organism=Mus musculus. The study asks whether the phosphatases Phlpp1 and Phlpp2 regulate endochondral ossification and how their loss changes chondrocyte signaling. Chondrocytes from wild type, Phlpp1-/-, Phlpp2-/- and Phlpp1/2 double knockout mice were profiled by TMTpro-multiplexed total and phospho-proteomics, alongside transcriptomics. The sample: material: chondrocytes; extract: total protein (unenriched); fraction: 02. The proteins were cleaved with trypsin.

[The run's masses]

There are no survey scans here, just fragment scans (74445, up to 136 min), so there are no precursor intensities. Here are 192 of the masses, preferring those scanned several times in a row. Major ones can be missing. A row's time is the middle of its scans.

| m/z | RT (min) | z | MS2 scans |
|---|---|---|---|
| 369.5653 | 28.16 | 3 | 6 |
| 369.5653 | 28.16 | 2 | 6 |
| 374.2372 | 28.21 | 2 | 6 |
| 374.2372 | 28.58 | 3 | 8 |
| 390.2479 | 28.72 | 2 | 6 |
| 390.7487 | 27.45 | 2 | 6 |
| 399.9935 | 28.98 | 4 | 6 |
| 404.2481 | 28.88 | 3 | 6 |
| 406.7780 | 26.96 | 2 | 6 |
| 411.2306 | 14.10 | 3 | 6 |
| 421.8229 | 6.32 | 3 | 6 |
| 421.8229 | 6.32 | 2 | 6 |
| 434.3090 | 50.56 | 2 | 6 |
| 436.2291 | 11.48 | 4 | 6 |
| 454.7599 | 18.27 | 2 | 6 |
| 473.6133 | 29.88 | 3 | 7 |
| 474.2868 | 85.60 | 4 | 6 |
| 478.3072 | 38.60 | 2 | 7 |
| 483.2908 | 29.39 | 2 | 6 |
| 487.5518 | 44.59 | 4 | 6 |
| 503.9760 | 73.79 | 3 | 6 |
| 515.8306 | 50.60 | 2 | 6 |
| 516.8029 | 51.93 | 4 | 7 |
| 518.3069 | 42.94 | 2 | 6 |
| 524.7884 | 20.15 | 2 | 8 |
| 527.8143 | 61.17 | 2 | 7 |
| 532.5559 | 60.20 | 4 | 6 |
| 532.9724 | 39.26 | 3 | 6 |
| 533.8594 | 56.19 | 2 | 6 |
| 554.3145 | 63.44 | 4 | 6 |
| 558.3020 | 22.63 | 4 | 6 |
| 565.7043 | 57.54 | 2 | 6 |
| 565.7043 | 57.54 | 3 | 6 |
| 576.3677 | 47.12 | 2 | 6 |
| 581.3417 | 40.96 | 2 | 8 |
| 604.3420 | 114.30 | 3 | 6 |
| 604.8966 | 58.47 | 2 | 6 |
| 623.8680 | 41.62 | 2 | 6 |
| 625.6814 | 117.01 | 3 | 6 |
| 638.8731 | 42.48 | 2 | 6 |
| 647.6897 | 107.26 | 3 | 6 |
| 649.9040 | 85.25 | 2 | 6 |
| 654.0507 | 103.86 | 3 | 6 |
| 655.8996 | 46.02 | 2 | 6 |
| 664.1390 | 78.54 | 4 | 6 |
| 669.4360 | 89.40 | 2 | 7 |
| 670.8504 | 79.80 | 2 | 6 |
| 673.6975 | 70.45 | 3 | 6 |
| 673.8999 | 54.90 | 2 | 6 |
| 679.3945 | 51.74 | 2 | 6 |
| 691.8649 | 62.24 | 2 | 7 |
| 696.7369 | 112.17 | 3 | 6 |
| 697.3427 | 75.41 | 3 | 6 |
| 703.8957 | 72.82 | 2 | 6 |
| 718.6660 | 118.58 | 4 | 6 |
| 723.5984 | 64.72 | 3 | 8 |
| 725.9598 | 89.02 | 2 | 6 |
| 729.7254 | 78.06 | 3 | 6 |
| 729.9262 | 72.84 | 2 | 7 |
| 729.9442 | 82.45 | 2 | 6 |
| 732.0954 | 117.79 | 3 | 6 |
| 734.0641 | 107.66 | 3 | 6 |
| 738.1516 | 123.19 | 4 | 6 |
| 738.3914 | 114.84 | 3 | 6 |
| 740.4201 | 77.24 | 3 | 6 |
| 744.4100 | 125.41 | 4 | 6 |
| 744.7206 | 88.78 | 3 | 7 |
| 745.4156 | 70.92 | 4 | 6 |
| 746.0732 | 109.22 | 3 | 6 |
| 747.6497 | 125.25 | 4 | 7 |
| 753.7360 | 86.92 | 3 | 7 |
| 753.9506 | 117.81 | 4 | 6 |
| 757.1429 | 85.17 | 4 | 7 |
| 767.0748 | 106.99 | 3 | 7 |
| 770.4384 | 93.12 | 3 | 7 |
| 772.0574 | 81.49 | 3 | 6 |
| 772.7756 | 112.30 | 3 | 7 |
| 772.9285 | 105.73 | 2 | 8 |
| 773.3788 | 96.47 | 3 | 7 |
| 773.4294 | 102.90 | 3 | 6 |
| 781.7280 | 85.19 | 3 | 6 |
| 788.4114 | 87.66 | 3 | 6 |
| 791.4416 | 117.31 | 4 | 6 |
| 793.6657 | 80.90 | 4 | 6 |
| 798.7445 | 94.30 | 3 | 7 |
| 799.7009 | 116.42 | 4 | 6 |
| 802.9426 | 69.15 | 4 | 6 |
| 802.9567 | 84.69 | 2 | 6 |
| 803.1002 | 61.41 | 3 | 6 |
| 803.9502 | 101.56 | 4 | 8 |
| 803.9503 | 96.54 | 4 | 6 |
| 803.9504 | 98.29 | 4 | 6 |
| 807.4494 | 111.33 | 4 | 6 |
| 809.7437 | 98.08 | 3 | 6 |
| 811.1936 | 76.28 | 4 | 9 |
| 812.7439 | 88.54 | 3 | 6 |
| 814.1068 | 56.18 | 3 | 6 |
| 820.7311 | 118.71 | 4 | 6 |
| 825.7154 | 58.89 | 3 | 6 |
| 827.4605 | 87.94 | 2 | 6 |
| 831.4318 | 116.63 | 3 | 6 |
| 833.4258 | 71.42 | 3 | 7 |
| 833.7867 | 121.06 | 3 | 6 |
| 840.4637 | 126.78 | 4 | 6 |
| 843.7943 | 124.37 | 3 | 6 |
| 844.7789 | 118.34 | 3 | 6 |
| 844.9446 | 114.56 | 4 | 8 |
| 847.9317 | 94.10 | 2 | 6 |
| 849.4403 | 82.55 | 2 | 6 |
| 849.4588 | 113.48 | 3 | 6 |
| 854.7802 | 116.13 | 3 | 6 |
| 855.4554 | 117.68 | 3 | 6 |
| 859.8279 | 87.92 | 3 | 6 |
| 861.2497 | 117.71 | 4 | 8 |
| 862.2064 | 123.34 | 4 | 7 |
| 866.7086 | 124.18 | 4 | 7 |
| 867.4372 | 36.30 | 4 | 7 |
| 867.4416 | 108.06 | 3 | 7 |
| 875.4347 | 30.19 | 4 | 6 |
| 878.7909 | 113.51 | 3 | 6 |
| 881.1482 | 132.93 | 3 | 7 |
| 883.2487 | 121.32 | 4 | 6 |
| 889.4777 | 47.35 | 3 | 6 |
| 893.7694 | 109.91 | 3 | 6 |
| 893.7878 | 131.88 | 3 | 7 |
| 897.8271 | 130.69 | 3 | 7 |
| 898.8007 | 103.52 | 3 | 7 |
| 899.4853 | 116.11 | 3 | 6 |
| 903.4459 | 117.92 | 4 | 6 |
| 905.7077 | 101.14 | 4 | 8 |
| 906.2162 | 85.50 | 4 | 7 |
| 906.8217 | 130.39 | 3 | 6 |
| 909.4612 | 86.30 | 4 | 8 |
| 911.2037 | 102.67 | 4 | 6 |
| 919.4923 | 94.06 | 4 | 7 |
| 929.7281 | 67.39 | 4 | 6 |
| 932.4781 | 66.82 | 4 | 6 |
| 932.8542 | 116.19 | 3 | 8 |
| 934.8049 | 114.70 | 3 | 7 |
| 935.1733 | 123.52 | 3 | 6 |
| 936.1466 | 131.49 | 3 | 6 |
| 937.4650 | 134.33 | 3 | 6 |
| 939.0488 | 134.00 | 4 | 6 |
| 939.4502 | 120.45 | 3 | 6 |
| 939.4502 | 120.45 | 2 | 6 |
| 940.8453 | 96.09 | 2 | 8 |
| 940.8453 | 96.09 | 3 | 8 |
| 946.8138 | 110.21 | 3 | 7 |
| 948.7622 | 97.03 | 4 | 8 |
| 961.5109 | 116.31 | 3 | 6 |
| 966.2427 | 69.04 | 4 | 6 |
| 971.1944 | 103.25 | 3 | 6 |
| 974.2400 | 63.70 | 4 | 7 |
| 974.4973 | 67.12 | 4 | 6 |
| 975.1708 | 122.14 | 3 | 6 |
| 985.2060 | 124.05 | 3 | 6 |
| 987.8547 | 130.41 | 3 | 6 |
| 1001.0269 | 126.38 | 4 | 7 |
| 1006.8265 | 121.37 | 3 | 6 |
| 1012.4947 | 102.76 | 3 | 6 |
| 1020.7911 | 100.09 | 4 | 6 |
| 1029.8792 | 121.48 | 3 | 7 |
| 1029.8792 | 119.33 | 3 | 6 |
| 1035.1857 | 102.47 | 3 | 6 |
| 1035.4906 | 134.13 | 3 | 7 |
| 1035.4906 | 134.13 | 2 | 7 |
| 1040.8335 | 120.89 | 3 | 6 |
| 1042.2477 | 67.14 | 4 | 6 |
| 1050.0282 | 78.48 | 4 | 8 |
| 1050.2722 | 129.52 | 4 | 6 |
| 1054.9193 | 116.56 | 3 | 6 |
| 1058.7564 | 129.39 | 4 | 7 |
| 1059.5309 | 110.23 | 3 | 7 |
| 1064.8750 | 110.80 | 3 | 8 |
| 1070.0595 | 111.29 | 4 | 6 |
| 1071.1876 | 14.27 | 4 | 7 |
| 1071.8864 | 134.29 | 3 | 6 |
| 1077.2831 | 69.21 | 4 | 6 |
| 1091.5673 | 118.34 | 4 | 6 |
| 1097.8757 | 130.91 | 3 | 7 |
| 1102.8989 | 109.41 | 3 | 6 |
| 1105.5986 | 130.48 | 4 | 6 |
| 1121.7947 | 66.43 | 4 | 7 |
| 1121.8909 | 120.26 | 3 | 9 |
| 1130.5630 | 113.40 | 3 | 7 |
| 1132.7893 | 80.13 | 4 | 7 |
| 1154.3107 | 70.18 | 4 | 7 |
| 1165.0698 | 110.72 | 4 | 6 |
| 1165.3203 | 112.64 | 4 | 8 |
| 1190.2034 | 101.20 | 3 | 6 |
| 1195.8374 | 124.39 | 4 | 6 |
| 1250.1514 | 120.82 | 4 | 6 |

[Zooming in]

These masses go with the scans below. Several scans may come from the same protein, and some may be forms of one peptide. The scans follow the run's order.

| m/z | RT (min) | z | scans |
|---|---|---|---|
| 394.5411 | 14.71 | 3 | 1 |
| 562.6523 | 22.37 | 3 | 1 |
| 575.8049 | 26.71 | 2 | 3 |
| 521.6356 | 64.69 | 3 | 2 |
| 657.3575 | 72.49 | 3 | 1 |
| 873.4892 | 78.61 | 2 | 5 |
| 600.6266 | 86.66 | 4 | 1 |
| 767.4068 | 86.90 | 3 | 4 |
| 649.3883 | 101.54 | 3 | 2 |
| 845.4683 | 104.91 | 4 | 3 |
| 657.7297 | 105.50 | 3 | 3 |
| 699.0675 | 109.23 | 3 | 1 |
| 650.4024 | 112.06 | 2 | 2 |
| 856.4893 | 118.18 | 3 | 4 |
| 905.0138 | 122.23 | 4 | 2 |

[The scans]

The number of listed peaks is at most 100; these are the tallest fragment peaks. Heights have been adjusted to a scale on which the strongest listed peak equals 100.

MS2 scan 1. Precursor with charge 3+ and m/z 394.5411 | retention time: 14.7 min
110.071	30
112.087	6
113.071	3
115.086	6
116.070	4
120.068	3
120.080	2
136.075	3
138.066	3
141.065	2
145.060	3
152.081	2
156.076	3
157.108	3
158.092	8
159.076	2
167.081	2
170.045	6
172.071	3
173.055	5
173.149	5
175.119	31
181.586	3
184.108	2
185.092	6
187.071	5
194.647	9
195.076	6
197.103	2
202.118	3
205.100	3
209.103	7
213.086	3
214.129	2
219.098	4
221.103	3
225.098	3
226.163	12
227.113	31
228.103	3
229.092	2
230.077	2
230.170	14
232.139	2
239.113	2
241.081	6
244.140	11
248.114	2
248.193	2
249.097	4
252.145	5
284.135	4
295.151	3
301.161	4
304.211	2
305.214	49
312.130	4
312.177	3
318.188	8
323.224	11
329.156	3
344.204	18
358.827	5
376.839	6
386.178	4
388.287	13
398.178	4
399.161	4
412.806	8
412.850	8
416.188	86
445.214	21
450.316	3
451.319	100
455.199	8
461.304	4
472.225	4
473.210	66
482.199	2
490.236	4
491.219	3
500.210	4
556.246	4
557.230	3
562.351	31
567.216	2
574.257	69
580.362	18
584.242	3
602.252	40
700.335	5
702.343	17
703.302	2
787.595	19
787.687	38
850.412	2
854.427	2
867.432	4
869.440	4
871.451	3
Peak labels: y1 = 451.319 | y1++ = 226.163 | y2 = 580.362 | b2 = 244.140 | b3 = 301.161 | b4 = 416.188 | b5 = 473.210 | b6 = 602.252 | y2-H2O = 562.351 | b2-NH3 = 227.113 | b3-NH3 = 284.135 | b4-H2O = 398.178 | b4-NH3 = 399.161 | b5-H2O = 455.199 | b5-H2O++ = 228.103 | b6-H2O = 584.242 | a5 = 445.214 | a6 = 574.257 | int(GD-CO) = 145.060 | int(GE-CO) = 159.076 | int(GD) = 173.055 | int(GE) = 187.071 | int(RG) = 214.129 | int(GDG) = 230.077 | int(RGD) = 329.156 | int(RGDG) = 386.178 | immonium R-NH3 = 112.087 | whole tag = 305.214
Best hit: SRGDGEEK(+304.21), 0.99

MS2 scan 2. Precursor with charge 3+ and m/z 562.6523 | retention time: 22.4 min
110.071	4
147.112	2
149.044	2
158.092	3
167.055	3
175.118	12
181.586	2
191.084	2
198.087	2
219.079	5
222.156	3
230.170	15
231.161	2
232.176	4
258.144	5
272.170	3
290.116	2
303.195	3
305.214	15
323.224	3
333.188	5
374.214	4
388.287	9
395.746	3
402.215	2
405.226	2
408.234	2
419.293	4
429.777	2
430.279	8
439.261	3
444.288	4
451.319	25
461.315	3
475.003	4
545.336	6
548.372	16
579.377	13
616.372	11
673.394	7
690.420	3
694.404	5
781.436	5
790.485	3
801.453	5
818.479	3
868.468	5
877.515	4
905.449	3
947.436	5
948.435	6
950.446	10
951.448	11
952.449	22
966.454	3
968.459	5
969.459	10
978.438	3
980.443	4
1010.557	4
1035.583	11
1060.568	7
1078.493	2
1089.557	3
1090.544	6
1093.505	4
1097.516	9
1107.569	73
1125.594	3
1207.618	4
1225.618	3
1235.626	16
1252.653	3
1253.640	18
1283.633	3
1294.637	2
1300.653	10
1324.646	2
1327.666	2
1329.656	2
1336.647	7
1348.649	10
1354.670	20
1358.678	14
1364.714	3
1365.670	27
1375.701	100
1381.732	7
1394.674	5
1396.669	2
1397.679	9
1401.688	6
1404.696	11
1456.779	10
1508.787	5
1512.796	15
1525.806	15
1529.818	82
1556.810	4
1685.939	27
Peak labels: y1 = 451.319 | y2 = 579.377 | y3 = 694.404 | y4 = 781.436 | y5 = 868.468 | b1 = 461.315 | b1++ = 231.161 | b4 = 690.420 | b5 = 818.479 | b8 = 1107.569 | b9 = 1235.626 | y9-H2O = 1207.618 | b2-NH3 = 545.336 | b3-NH3 = 616.372 | b4-NH3 = 673.394 | b5-NH3 = 801.453 | b8-H2O = 1089.557 | b8-NH3 = 1090.544 | a5 = 790.485 | precursor = 1685.939 | whole tag = 305.214
Best hit: (+304.21)-RTAGQSSDQK(+304.21), 0.99

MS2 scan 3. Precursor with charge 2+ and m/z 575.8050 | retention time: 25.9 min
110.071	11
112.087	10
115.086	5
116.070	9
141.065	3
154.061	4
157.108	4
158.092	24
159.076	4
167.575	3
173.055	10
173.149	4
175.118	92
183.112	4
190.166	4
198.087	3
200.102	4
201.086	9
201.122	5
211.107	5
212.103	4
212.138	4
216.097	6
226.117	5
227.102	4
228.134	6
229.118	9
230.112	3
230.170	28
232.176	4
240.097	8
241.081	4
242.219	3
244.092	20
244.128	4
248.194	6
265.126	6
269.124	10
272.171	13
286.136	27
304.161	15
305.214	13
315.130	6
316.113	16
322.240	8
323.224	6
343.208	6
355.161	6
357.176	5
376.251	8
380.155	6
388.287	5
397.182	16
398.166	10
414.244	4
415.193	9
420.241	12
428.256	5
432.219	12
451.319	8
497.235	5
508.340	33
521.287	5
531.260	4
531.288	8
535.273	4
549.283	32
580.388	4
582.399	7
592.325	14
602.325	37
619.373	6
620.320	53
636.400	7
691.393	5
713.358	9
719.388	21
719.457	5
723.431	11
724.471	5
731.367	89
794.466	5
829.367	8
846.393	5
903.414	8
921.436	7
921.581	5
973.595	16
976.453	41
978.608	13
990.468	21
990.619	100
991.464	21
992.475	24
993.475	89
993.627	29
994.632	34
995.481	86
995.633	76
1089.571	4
Peak labels: y1 = 175.118 | y2 = 304.161 | y3 = 432.219 | y4 = 531.288 | y5 = 602.325 | y6 = 731.367 | b1 = 420.241 | b2 = 549.283 | b3 = 620.320 | b4 = 719.388 | y1-H2O = 157.108 | y1-NH3 = 158.092 | y3-NH3 = 415.193 | y6-H2O = 713.358 | a2 = 521.287 | a3 = 592.325 | a4 = 691.393 | int(VQE) = 357.176 | immonium R-NH3 = 112.087 | whole tag = 305.214
Best hit: (+304.21)-DEAVQER, 0.99

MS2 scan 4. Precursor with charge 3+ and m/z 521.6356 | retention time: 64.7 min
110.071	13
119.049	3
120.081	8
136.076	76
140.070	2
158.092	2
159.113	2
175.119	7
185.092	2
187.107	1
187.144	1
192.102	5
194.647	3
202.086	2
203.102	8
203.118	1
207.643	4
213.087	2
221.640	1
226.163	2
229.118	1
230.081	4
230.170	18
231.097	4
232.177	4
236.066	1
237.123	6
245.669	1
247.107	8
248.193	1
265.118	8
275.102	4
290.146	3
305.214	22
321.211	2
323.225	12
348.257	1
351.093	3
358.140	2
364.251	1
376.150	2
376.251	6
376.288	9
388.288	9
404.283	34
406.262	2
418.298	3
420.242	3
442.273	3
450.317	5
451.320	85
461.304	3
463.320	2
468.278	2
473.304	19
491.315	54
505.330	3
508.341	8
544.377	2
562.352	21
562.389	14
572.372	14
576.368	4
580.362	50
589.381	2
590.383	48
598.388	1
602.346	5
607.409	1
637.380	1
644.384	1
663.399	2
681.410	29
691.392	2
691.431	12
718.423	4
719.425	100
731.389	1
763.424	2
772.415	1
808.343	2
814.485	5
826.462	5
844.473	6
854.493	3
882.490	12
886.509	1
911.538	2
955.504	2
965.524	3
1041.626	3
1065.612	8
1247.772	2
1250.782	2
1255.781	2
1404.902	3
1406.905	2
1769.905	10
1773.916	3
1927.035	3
Peak labels: y1 = 451.320 | y1++ = 226.163 | y2 = 580.362 | y3 = 681.410 | y4 = 844.473 | b1 = 404.283 | b2 = 491.315 | b3 = 590.383 | b4 = 719.425 | b5 = 882.490 | y2-H2O = 562.352 | y3-H2O = 663.399 | y4-H2O = 826.462 | y5-H2O = 955.504 | b2-H2O = 473.304 | b3-H2O = 572.372 | b6-H2O = 965.524 | a1 = 376.288 | a2 = 463.320 | a3 = 562.389 | a4 = 691.431 | a5 = 854.493 | int(SV-CO) = 159.113 | int(SV) = 187.107 | int(TE-CO) = 203.102 | int(TE-H2O) = 213.087 | int(VE) = 229.118 | int(TE) = 231.097 | int(YT-CO) = 237.123 | int(YT-H2O) = 247.107 | int(YT) = 265.118 | immonium Y = 136.076 | whole tag = 305.214
Best hit: (+304.21)-VSVEYTEK(+304.21), 0.99

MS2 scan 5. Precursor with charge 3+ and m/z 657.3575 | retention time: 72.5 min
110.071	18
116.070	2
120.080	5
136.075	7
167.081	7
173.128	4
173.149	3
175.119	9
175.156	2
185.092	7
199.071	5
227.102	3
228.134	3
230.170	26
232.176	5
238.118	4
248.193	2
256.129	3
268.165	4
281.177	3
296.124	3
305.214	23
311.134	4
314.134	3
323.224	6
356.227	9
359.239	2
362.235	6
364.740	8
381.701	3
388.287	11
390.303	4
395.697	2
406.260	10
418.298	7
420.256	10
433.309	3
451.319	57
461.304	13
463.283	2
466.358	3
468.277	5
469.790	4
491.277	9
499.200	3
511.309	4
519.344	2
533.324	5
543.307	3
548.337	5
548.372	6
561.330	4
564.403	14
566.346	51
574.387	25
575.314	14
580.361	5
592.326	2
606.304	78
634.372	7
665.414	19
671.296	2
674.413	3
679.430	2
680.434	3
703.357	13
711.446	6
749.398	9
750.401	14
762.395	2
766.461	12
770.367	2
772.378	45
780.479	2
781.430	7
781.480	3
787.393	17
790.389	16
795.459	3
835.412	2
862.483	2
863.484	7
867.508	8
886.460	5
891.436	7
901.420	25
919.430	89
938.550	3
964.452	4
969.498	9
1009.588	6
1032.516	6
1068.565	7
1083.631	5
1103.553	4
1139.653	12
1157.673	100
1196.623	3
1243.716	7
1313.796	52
Peak labels: y1 = 451.319 | y2 = 566.346 | y3 = 665.414 | y4 = 766.461 | y5 = 867.508 | y6 = 938.550 | b1 = 362.235 | b2 = 491.277 | b3 = 606.304 | b4 = 703.357 | b5 = 790.389 | b6 = 919.430 | b7 = 1032.516 | b8 = 1103.553 | y1-H2O = 433.309 | y2-H2O = 548.337 | b5-H2O = 772.378 | b6-H2O = 901.420 | a2 = 463.283 | a5 = 762.395 | a6 = 891.436 | int(PS-H2O) = 167.081 | int(PS) = 185.092 | int(PSE-H2O) = 296.124 | int(PSE) = 314.134 | whole tag = 305.214
Best hit: (+304.21)-GEDPSELATTVDK(+304.21), 0.99

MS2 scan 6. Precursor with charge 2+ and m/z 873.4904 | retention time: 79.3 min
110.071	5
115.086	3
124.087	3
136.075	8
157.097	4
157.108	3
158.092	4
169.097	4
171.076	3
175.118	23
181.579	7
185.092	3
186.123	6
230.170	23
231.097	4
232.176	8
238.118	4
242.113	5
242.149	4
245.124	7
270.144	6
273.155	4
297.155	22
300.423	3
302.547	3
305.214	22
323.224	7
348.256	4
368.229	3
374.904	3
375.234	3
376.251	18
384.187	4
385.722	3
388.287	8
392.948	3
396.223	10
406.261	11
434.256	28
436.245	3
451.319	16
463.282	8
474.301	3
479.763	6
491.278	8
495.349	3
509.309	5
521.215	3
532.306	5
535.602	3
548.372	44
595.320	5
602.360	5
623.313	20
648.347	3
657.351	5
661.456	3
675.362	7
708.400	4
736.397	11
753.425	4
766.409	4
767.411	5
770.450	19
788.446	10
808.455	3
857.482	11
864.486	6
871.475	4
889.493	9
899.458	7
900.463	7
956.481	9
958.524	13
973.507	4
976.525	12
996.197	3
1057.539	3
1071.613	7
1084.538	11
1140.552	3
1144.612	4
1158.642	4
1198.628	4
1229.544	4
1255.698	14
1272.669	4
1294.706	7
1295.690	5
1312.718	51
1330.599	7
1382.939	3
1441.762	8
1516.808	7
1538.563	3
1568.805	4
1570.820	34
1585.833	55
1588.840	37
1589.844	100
Peak labels: y1 = 175.118 | y3 = 375.234 | y4 = 474.301 | y5 = 602.360 | y7 = 770.450 | y8 = 857.482 | y9 = 958.524 | y10 = 1071.613 | y11 = 1158.642 | y12 = 1255.698 | y13 = 1312.718 | b1 = 434.256 | b2 = 491.278 | b4 = 675.362 | b5 = 788.446 | b6 = 889.493 | b7 = 976.525 | b9 = 1144.612 | b10 = 1272.669 | y1-H2O = 157.108 | y1-NH3 = 158.092 | y2-NH3 = 245.124 | y7-NH3 = 753.425 | y13-H2O = 1294.706 | y13-NH3 = 1295.690 | y13-NH3++ = 648.347 | b4-H2O = 657.351 | b6-H2O = 871.475 | a1 = 406.261 | a2 = 463.282 | precursor-H2O++ = 864.486 | int(GPS) = 242.113 | int(PAQ) = 297.155 | int(SPAQ) = 384.187 | int(PAQV) = 396.223 | int(PAQVL) = 509.309 | whole tag = 305.214
Best hit: (+304.21)-EGPSLTSPAQVLSR, 0.99

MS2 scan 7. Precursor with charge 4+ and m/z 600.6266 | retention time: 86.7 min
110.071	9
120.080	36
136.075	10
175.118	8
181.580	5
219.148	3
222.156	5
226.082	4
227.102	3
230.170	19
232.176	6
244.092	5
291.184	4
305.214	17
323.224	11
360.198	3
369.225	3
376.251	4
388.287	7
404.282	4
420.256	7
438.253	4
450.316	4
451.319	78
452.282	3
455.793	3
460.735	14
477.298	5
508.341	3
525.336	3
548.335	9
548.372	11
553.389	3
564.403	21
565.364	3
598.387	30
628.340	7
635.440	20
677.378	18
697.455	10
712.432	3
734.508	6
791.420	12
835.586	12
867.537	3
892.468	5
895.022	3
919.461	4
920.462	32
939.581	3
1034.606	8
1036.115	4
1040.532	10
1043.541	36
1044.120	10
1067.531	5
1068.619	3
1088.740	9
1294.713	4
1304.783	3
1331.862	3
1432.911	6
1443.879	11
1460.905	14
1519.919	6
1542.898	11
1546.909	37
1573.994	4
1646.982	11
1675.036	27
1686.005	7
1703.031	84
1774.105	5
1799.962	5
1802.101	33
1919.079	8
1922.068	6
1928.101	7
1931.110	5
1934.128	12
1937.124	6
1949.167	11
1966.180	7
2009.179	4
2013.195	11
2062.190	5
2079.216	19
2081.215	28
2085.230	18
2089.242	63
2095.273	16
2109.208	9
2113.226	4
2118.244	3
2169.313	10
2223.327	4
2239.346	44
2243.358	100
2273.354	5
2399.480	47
Peak labels: y1 = 451.319 | y2 = 598.387 | y3 = 697.455 | y5 = 939.581 | y6 = 1068.619 | y8 = 1294.713 | b4++ = 553.389 | b6 = 1331.862 | b7 = 1460.905 | b8 = 1573.994 | b8+++ = 525.336 | b9 = 1703.031 | b10 = 1802.101 | b11 = 1949.167 | y2-NH3++ = 291.184 | b4-NH3 = 1088.740 | b7-NH3 = 1443.879 | b9-NH3 = 1686.005 | a7 = 1432.911 | a9 = 1675.036 | a10 = 1774.105 | precursor = 2399.480 | immonium F = 120.080 | whole tag = 305.214
Best hit: (+304.21)-K(+304.21)VLRPEELEVFK(+304.21), 0.95

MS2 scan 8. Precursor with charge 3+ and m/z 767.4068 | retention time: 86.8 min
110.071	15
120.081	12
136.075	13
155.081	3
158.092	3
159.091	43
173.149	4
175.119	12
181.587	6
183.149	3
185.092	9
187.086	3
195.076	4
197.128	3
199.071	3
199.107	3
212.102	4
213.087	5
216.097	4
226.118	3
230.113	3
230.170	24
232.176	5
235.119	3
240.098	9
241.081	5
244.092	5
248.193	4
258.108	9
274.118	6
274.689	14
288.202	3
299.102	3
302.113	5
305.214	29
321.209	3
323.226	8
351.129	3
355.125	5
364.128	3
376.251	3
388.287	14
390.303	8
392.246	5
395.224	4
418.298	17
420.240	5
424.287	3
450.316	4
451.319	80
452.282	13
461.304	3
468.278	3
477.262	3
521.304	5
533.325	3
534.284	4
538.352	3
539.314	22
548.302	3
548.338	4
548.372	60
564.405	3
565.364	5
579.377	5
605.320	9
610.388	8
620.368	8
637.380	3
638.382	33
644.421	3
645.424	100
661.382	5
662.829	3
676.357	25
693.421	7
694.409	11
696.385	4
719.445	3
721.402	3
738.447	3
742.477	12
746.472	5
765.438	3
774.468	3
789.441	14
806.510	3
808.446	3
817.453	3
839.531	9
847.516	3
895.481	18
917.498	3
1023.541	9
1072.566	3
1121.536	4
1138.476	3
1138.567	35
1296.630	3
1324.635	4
Peak labels: y1 = 451.319 | y2 = 548.372 | y2++ = 274.689 | y3 = 645.424 | y4 = 746.472 | y5 = 847.516 | b1 = 452.282 | b2 = 539.314 | b3 = 638.382 | b5 = 895.481 | b6 = 1023.541 | b7 = 1138.567 | b2-H2O = 521.304 | b3-H2O = 620.368 | b7-NH3 = 1121.536 | a1 = 424.287 | a3 = 610.388 | int(TP) = 199.107 | int(QD-CO) = 216.097 | int(QE-CO) = 230.113 | int(QE-H2O) = 240.098 | int(QD) = 244.092 | int(QE) = 258.108 | int(DW-CO) = 274.118 | int(DW) = 302.113 | immonium F = 120.081 | immonium W = 159.091 | whole tag = 305.214
Best hit: (+304.21)-FSVQEQDWETTPPK(+304.21), 0.99

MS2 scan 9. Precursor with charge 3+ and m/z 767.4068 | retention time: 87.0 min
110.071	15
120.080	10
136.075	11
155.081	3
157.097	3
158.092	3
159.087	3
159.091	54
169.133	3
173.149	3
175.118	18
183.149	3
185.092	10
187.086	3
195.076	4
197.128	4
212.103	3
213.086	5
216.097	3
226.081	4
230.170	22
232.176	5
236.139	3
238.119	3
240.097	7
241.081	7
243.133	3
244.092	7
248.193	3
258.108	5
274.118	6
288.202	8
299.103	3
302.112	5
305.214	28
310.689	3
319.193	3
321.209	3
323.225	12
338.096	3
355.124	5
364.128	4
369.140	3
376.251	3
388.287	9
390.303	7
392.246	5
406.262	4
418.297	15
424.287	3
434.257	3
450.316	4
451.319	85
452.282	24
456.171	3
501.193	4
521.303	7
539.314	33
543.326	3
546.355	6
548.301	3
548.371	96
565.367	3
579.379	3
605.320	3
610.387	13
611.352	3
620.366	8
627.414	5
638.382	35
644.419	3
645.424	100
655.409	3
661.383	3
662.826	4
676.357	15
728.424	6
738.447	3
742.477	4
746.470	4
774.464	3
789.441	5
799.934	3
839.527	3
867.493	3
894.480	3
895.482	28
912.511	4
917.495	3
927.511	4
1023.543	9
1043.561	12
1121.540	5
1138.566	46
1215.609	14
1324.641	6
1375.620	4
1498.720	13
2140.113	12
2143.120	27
The same precursor as scan 8 and at about the same time. Recurring here: that scan's b3, b5, b6, b7, y1, y2, y3 and y4.
Peak labels: y1 = 451.319 | y2 = 548.371 | y3 = 645.424 | y4 = 746.470 | b1 = 452.282 | b2 = 539.314 | b3 = 638.382 | b5 = 895.482 | b6 = 1023.543 | b7 = 1138.566 | b8 = 1324.641 | y3-H2O = 627.414 | b2-H2O = 521.303 | b3-H2O = 620.366 | b7-NH3 = 1121.540 | a1 = 424.287 | a3 = 610.387 | a5 = 867.493 | int(QD-CO) = 216.097 | int(QE-H2O) = 240.097 | int(QD) = 244.092 | int(QE) = 258.108 | int(DW-CO) = 274.118 | int(DW) = 302.112 | int(QEQD) = 501.193 | immonium F = 120.080 | immonium W = 159.091 | whole tag = 305.214
Best hit: (+304.21)-FSVQEQDWETTPPK(+304.21), 0.99

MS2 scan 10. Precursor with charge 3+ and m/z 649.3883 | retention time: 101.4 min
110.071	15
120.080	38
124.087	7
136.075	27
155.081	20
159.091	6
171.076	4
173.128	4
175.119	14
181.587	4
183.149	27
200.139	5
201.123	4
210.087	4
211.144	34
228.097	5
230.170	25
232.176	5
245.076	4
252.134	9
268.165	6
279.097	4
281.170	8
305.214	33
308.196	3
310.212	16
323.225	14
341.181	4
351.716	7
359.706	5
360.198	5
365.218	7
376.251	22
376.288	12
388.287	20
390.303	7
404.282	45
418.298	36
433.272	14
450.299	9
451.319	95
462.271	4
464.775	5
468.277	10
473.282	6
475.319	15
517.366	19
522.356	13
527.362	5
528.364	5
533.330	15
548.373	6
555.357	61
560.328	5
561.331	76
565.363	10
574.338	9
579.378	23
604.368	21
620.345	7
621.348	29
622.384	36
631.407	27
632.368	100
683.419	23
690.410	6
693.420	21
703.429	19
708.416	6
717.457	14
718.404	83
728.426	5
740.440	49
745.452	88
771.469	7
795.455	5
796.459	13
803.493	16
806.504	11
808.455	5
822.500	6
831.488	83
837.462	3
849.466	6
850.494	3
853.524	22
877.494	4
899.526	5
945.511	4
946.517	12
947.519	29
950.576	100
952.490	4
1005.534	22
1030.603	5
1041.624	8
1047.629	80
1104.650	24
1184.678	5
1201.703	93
Peak labels: y1 = 175.119 | y3 = 360.198 | y4 = 473.282 | y6 = 683.419 | y7 = 740.440 | y8 = 853.524 | y9 = 950.576 | y10 = 1047.629 | y11 = 1104.650 | y12 = 1201.703 | y14++ = 693.420 | b1 = 376.251 | b2 = 433.272 | b3 = 561.331 | b4 = 632.368 | b5 = 745.452 | b7 = 899.526 | y10-NH3 = 1030.603 | y12-NH3 = 1184.678 | b5-NH3 = 728.426 | a3 = 533.330 | a5 = 717.457 | int(PGP) = 252.134 | int(IPG) = 268.165 | int(PPL) = 308.196 | int(IPGP) = 365.218 | int(PGPPL) = 462.271 | whole tag = 305.214
Best hit: (+304.21)-AGQAIPGPPLGPILGQR, 0.99

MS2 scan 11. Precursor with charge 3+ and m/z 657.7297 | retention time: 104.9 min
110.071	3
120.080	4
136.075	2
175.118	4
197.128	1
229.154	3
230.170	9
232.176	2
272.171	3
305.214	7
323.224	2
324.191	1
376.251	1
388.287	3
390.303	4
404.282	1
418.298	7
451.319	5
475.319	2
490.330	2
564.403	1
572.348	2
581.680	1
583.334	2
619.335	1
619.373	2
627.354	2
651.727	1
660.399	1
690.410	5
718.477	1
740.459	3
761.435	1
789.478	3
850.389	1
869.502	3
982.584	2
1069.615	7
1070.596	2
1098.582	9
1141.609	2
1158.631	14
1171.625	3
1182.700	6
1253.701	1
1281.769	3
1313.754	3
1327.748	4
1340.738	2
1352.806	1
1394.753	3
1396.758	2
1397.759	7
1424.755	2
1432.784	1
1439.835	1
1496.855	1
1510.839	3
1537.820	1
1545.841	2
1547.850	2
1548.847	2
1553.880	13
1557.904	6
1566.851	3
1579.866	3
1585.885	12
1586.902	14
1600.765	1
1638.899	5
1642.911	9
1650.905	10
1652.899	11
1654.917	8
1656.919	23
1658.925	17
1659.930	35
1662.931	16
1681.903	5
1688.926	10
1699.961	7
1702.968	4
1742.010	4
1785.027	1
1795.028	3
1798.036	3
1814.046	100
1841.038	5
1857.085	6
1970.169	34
Peak labels: y2 = 229.154 | y4 = 718.477 | y5 = 869.502 | y6 = 982.584 | y7 = 1069.615 | y8 = 1182.700 | y9 = 1281.769 | y10 = 1352.806 | y11 = 1439.835 | y12 = 1496.855 | y13 = 1553.880 | b1 = 418.298 | b2 = 475.319 | b4 = 619.373 | b5 = 690.410 | b6 = 789.478 | b10 = 1253.701 | a1 = 390.303 | precursor-H2O+++ = 651.727 | whole tag = 305.214
Best hit: (+304.21)-LGGSAVISLEGK(+304.21)PL + a sodium ion in place of a proton (+21.982 Da) (site open), 0.40

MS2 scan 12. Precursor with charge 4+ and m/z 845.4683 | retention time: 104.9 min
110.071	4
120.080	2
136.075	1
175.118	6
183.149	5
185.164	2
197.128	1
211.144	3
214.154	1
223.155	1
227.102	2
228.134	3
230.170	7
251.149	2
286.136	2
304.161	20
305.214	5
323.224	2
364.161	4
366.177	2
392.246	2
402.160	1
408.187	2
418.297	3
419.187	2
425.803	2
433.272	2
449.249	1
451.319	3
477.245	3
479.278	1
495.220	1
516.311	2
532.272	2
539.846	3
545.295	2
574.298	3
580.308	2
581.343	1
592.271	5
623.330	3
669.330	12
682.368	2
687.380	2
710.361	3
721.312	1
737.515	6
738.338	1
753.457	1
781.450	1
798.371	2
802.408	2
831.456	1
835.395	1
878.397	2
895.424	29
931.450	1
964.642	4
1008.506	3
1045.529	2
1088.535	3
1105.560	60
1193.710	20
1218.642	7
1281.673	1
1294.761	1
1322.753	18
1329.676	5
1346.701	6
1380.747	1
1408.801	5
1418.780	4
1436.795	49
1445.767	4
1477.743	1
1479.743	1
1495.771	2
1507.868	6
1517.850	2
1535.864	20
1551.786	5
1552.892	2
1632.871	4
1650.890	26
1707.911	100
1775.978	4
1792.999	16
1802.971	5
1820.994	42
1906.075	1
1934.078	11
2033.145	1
Peak labels: y1 = 175.118 | y2 = 304.161 | y3 = 419.187 | y4 = 532.272 | y5 = 669.330 | y6 = 798.371 | y7 = 895.424 | y8 = 1008.506 | y9 = 1105.560 | y10 = 1218.642 | y11 = 1346.701 | y12 = 1445.767 | b1 = 737.515 | b2++ = 425.803 | b3 = 964.642 | b4++ = 539.846 | b5 = 1193.710 | b6 = 1322.753 | b7 = 1436.795 | b8 = 1535.864 | b9 = 1650.890 | b10 = 1707.911 | b11 = 1820.994 | b12 = 1934.078 | b13 = 2033.145 | y3-NH3 = 402.160 | y7-NH3 = 878.397 | y9-NH3 = 1088.535 | y11-NH3 = 1329.676 | b7-H2O = 1418.780 | b8-H2O = 1517.850 | b9-H2O = 1632.871 | b11-H2O = 1802.971 | a6 = 1294.761 | a7 = 1408.801 | a8 = 1507.868 | a11 = 1792.999 | a12 = 1906.075 | int(LP-CO) = 183.149 | int(LP) = 211.144 | int(HI-CO) = 223.155 | int(PE) = 227.102 | int(LN) = 228.134 | int(HI) = 251.149 | int(PEH) = 364.161 | int(HID) = 366.177 | int(LPEH) = 477.245 | int(EHID) = 495.220 | int(PLPEH) = 574.298 | int(PEHID) = 592.271 | int(PLPEHI) = 687.380 | int(PEHIDE) = 721.312 | immonium H = 110.071 | whole tag = 305.214
Best hit: (+304.21)-K(+304.21)LNNDENVDGLLVQLPLPEHIDER, 0.99

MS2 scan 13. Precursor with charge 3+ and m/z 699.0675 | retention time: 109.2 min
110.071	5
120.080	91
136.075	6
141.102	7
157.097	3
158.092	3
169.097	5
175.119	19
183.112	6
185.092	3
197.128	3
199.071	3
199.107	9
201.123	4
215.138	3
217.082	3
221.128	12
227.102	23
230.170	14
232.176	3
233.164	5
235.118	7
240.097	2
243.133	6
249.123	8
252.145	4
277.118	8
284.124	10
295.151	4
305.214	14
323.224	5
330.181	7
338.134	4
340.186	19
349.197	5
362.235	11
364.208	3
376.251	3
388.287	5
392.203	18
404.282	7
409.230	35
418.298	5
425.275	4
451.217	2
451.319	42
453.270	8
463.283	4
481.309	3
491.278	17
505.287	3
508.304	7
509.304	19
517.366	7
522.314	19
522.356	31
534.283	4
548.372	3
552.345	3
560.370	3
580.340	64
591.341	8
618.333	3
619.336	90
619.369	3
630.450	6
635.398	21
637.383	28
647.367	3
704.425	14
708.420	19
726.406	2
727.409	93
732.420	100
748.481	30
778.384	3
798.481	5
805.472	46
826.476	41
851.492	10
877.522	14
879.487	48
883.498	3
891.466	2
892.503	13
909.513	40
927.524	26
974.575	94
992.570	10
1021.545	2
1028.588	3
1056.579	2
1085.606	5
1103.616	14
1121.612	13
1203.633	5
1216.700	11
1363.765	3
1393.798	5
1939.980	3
Peak labels: y1 = 175.119 | y3 = 409.230 | y4 = 522.314 | y5 = 635.398 | y6 = 748.481 | y7 = 877.522 | y8 = 974.575 | y9 = 1103.616 | y10 = 1216.700 | y11 = 1363.765 | b1 = 362.235 | b2 = 491.278 | b3 = 619.336 | b4 = 732.420 | b5 = 879.487 | b6 = 992.570 | b7 = 1121.612 | y1-NH3 = 158.092 | y2-NH3 = 295.151 | y3-NH3 = 392.203 | y4-NH3 = 505.287 | y9-H2O = 1085.606 | a2 = 463.283 | a3 = 591.341 | a4 = 704.425 | a5 = 851.492 | int(EP-CO) = 199.107 | int(LE-CO) = 215.138 | int(EP) = 227.102 | int(PH) = 235.118 | int(LE) = 243.133 | int(LEP) = 340.186 | int(PELI) = 453.270 | immonium H = 110.071 | immonium F = 120.080 | whole tag = 305.214
Best hit: (+304.21)-GEQLFLEPELIIPHR, 0.99

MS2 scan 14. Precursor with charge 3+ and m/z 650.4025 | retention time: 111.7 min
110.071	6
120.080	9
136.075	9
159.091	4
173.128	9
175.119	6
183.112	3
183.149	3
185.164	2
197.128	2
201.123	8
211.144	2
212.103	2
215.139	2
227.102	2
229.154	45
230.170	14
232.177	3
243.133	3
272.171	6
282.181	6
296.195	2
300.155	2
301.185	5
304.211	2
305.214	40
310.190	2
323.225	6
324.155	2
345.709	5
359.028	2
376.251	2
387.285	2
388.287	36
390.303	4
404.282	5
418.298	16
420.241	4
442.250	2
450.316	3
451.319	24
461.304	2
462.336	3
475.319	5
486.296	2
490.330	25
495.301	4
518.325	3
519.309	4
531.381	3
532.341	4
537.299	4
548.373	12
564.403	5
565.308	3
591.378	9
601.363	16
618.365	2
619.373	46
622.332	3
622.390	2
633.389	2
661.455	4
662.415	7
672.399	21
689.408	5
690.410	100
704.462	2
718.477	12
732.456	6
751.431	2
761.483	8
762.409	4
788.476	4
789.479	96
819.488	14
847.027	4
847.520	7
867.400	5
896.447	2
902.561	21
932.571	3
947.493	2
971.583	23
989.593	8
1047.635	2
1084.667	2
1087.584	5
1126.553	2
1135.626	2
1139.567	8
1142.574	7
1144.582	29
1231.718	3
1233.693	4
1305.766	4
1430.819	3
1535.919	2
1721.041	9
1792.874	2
Peak labels: y2 = 229.154 | y3 = 661.455 | y4 = 718.477 | y5 = 847.520 | y7 = 1047.635 | b1 = 418.298 | b2 = 475.319 | b3 = 532.341 | b4 = 619.373 | b5 = 690.410 | b6 = 789.479 | b7 = 902.561 | b8 = 989.593 | b10 = 1231.718 | b12 = 1721.041 | y2-H2O = 211.144 | b4-H2O = 601.363 | b5-H2O = 672.399 | b8-H2O = 971.583 | b9-H2O = 1084.667 | a1 = 390.303 | a4 = 591.378 | a5 = 662.415 | a6 = 761.483 | int(IS-CO) = 173.128 | int(IS-H2O) = 183.112 | int(IS) = 201.123 | int(LE-CO) = 215.139 | int(LE) = 243.133 | int(LEG) = 300.155 | int(GK(+304.21)-CO) = 462.336 | int(GK(+304.21)) = 490.330 | int(LEGK(+304.21)) = 732.456 | whole tag = 305.214
Best hit: (+304.21)-LGGSAVISLEGK(+304.21)PL, 0.99

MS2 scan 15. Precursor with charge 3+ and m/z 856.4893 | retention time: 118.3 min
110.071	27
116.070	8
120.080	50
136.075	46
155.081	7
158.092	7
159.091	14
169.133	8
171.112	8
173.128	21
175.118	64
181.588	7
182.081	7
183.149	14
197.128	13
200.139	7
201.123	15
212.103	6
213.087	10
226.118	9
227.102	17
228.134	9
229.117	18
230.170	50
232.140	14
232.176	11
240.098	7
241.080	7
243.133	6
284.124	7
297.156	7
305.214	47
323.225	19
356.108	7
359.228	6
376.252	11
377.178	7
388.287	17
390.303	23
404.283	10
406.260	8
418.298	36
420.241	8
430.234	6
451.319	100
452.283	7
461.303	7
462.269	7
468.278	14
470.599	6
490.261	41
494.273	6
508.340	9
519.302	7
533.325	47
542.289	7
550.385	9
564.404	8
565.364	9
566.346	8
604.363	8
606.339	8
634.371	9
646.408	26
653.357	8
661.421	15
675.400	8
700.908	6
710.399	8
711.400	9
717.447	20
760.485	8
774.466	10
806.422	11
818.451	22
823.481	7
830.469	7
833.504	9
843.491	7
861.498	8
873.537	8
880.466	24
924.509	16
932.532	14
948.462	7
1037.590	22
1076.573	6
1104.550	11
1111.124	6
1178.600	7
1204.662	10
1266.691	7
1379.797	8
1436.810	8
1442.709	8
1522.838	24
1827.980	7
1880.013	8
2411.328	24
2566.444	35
Peak labels: y1 = 175.118 | y3 = 377.178 | y4 = 490.261 | y6 = 1037.590 | y6++ = 519.302 | y11 = 1522.838 | b1 = 418.298 | b2 = 533.325 | b3 = 646.408 | b4 = 717.447 | b5 = 774.466 | b6 = 861.498 | b7 = 932.532 | y1-NH3 = 158.092 | b6-H2O = 843.491 | a1 = 390.303 | a6 = 833.504 | int(LDK(+304.21)) = 661.421 | whole tag = 305.214
Best hit: (+304.21)-IDLAGSALSGILDK(+304.21)DLSDR, 0.99

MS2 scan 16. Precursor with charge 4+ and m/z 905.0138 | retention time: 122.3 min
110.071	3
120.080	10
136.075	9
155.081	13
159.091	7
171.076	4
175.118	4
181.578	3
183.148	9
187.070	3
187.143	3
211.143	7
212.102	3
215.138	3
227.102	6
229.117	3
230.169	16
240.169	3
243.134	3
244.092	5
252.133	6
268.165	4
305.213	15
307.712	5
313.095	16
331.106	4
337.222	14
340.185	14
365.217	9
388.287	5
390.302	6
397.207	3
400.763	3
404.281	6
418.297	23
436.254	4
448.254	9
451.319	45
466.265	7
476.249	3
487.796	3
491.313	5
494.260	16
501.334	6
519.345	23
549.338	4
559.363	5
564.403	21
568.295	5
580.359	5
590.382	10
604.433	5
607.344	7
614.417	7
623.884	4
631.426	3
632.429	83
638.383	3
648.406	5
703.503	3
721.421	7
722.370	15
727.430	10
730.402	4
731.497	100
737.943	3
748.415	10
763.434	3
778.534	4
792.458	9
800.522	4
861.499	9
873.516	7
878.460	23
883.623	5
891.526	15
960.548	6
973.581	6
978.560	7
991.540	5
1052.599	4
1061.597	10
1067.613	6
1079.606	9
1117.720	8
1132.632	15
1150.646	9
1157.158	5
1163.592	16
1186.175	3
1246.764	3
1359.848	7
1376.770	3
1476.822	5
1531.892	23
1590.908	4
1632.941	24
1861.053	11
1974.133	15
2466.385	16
Peak labels: y1 = 451.319 | y2 = 883.623 | y4 = 1117.720 | y4++ = 559.363 | y5 = 1246.764 | y5++ = 623.884 | y6 = 1359.848 | y7++ = 737.943 | y8 = 1531.892 | y9 = 1632.941 | y10++ = 873.516 | y11 = 1861.053 | y12 = 1974.133 | y15++ = 1157.158 | b1 = 418.297 | b2 = 519.345 | b3 = 632.429 | b4 = 731.497 | b5 = 891.526 | b6 = 978.560 | b7 = 1079.606 | b8 = 1150.646 | b2-H2O = 501.334 | b3-H2O = 614.417 | b6-H2O = 960.548 | b7-H2O = 1061.597 | b8-H2O = 1132.632 | a1 = 390.302 | a3 = 604.433 | a4 = 703.503 | int(PG) = 155.081 | int(PL-CO) = 183.148 | int(TL-CO) = 187.143 | int(PL) = 211.143 | int(TL) = 215.138 | int(LD) = 229.117 | int(LE) = 243.134 | int(PGP) = 252.133 | int(GPL) = 268.165 | int(PLE) = 340.185 | int(PGPL) = 365.217 | int(GPLE) = 397.207 | int(PGPLE) = 494.260 | int(PLELD) = 568.295 | int(PGPLEL) = 607.344 | immonium F = 120.080 | whole tag = 305.213
Best hit: (+304.21)-LTLVC(+57.02)STAPGPLELDLTGDLESFK(+304.21)K(+304.21), 0.99
Apparently also in the isolation window: (+304.21)-VSVMANTPSGPVEAFDFAEYQPELFEK(+304.21) (4+, m/z 903.46): b2 = 491.313 | y2 = 580.359 | b3 = 590.382 | b4 = 721.421 | y3 = 727.430 | b5 = 792.458

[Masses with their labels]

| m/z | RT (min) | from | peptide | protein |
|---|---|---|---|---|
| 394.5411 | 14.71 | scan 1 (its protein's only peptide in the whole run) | SRGDGEEK(+304.21) | Prpf38b (rests on one peptide) |
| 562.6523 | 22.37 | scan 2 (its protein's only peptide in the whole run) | (+304.21)-RTAGQSSDQK(+304.21) | Uhrf1 (rests on one peptide) |
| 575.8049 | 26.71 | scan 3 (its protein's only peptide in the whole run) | (+304.21)-DEAVQER | Scaper (rests on one peptide) |
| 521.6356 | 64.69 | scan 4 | (+304.21)-VSVEYTEK(+304.21) | Emg1 |
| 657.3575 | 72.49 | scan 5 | (+304.21)-GEDPSELATTVDK(+304.21) | Lemd2 |
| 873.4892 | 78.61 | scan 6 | (+304.21)-EGPSLTSPAQVLSR | Tkfc |
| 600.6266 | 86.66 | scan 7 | (+304.21)-K(+304.21)VLRPEELEVFK(+304.21) | Mthfd2 |
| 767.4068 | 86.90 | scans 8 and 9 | (+304.21)-FSVQEQDWETTPPK(+304.21) | Emg1 |
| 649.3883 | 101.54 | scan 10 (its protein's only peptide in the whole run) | (+304.21)-AGQAIPGPPLGPILGQR | Mrpl11 (rests on one peptide) |
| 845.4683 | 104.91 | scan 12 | (+304.21)-K(+304.21)LNNDENVDGLLVQLPLPEHIDER | Mthfd2 |
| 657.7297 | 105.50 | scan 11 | (+304.21)-LGGSAVISLEGK(+304.21)PL + a sodium ion in place of a proton (+21.982 Da) (site open) (only a guess) | Cfl1, if the peptide is right |
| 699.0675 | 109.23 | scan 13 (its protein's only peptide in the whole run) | (+304.21)-GEQLFLEPELIIPHR | Smpd4 (rests on one peptide) |
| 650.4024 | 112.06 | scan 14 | (+304.21)-LGGSAVISLEGK(+304.21)PL | Cfl1 |
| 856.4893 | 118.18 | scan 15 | (+304.21)-IDLAGSALSGILDK(+304.21)DLSDR | Sh3kbp1 |
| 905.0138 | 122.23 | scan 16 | (+304.21)-LTLVC(+57.02)STAPGPLELDLTGDLESFK(+304.21)K(+304.21) | Arhgdia |

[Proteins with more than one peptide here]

- Scans 4, 8 and 9: 2 peptides of Ribosomal RNA small subunit methyltransferase NEP1 (Emg1, O35130). These scans cover residues 15-28 and 208-215 of its 244 residues.
- Scans 7 and 12: 2 peptides of Bifunctional methylenetetrahydrofolate dehydrogenase/cyclohydrolase, mitochondrial (Mthfd2, P18155). These scans cover residues 119-142 and 330-341 of its 350 residues.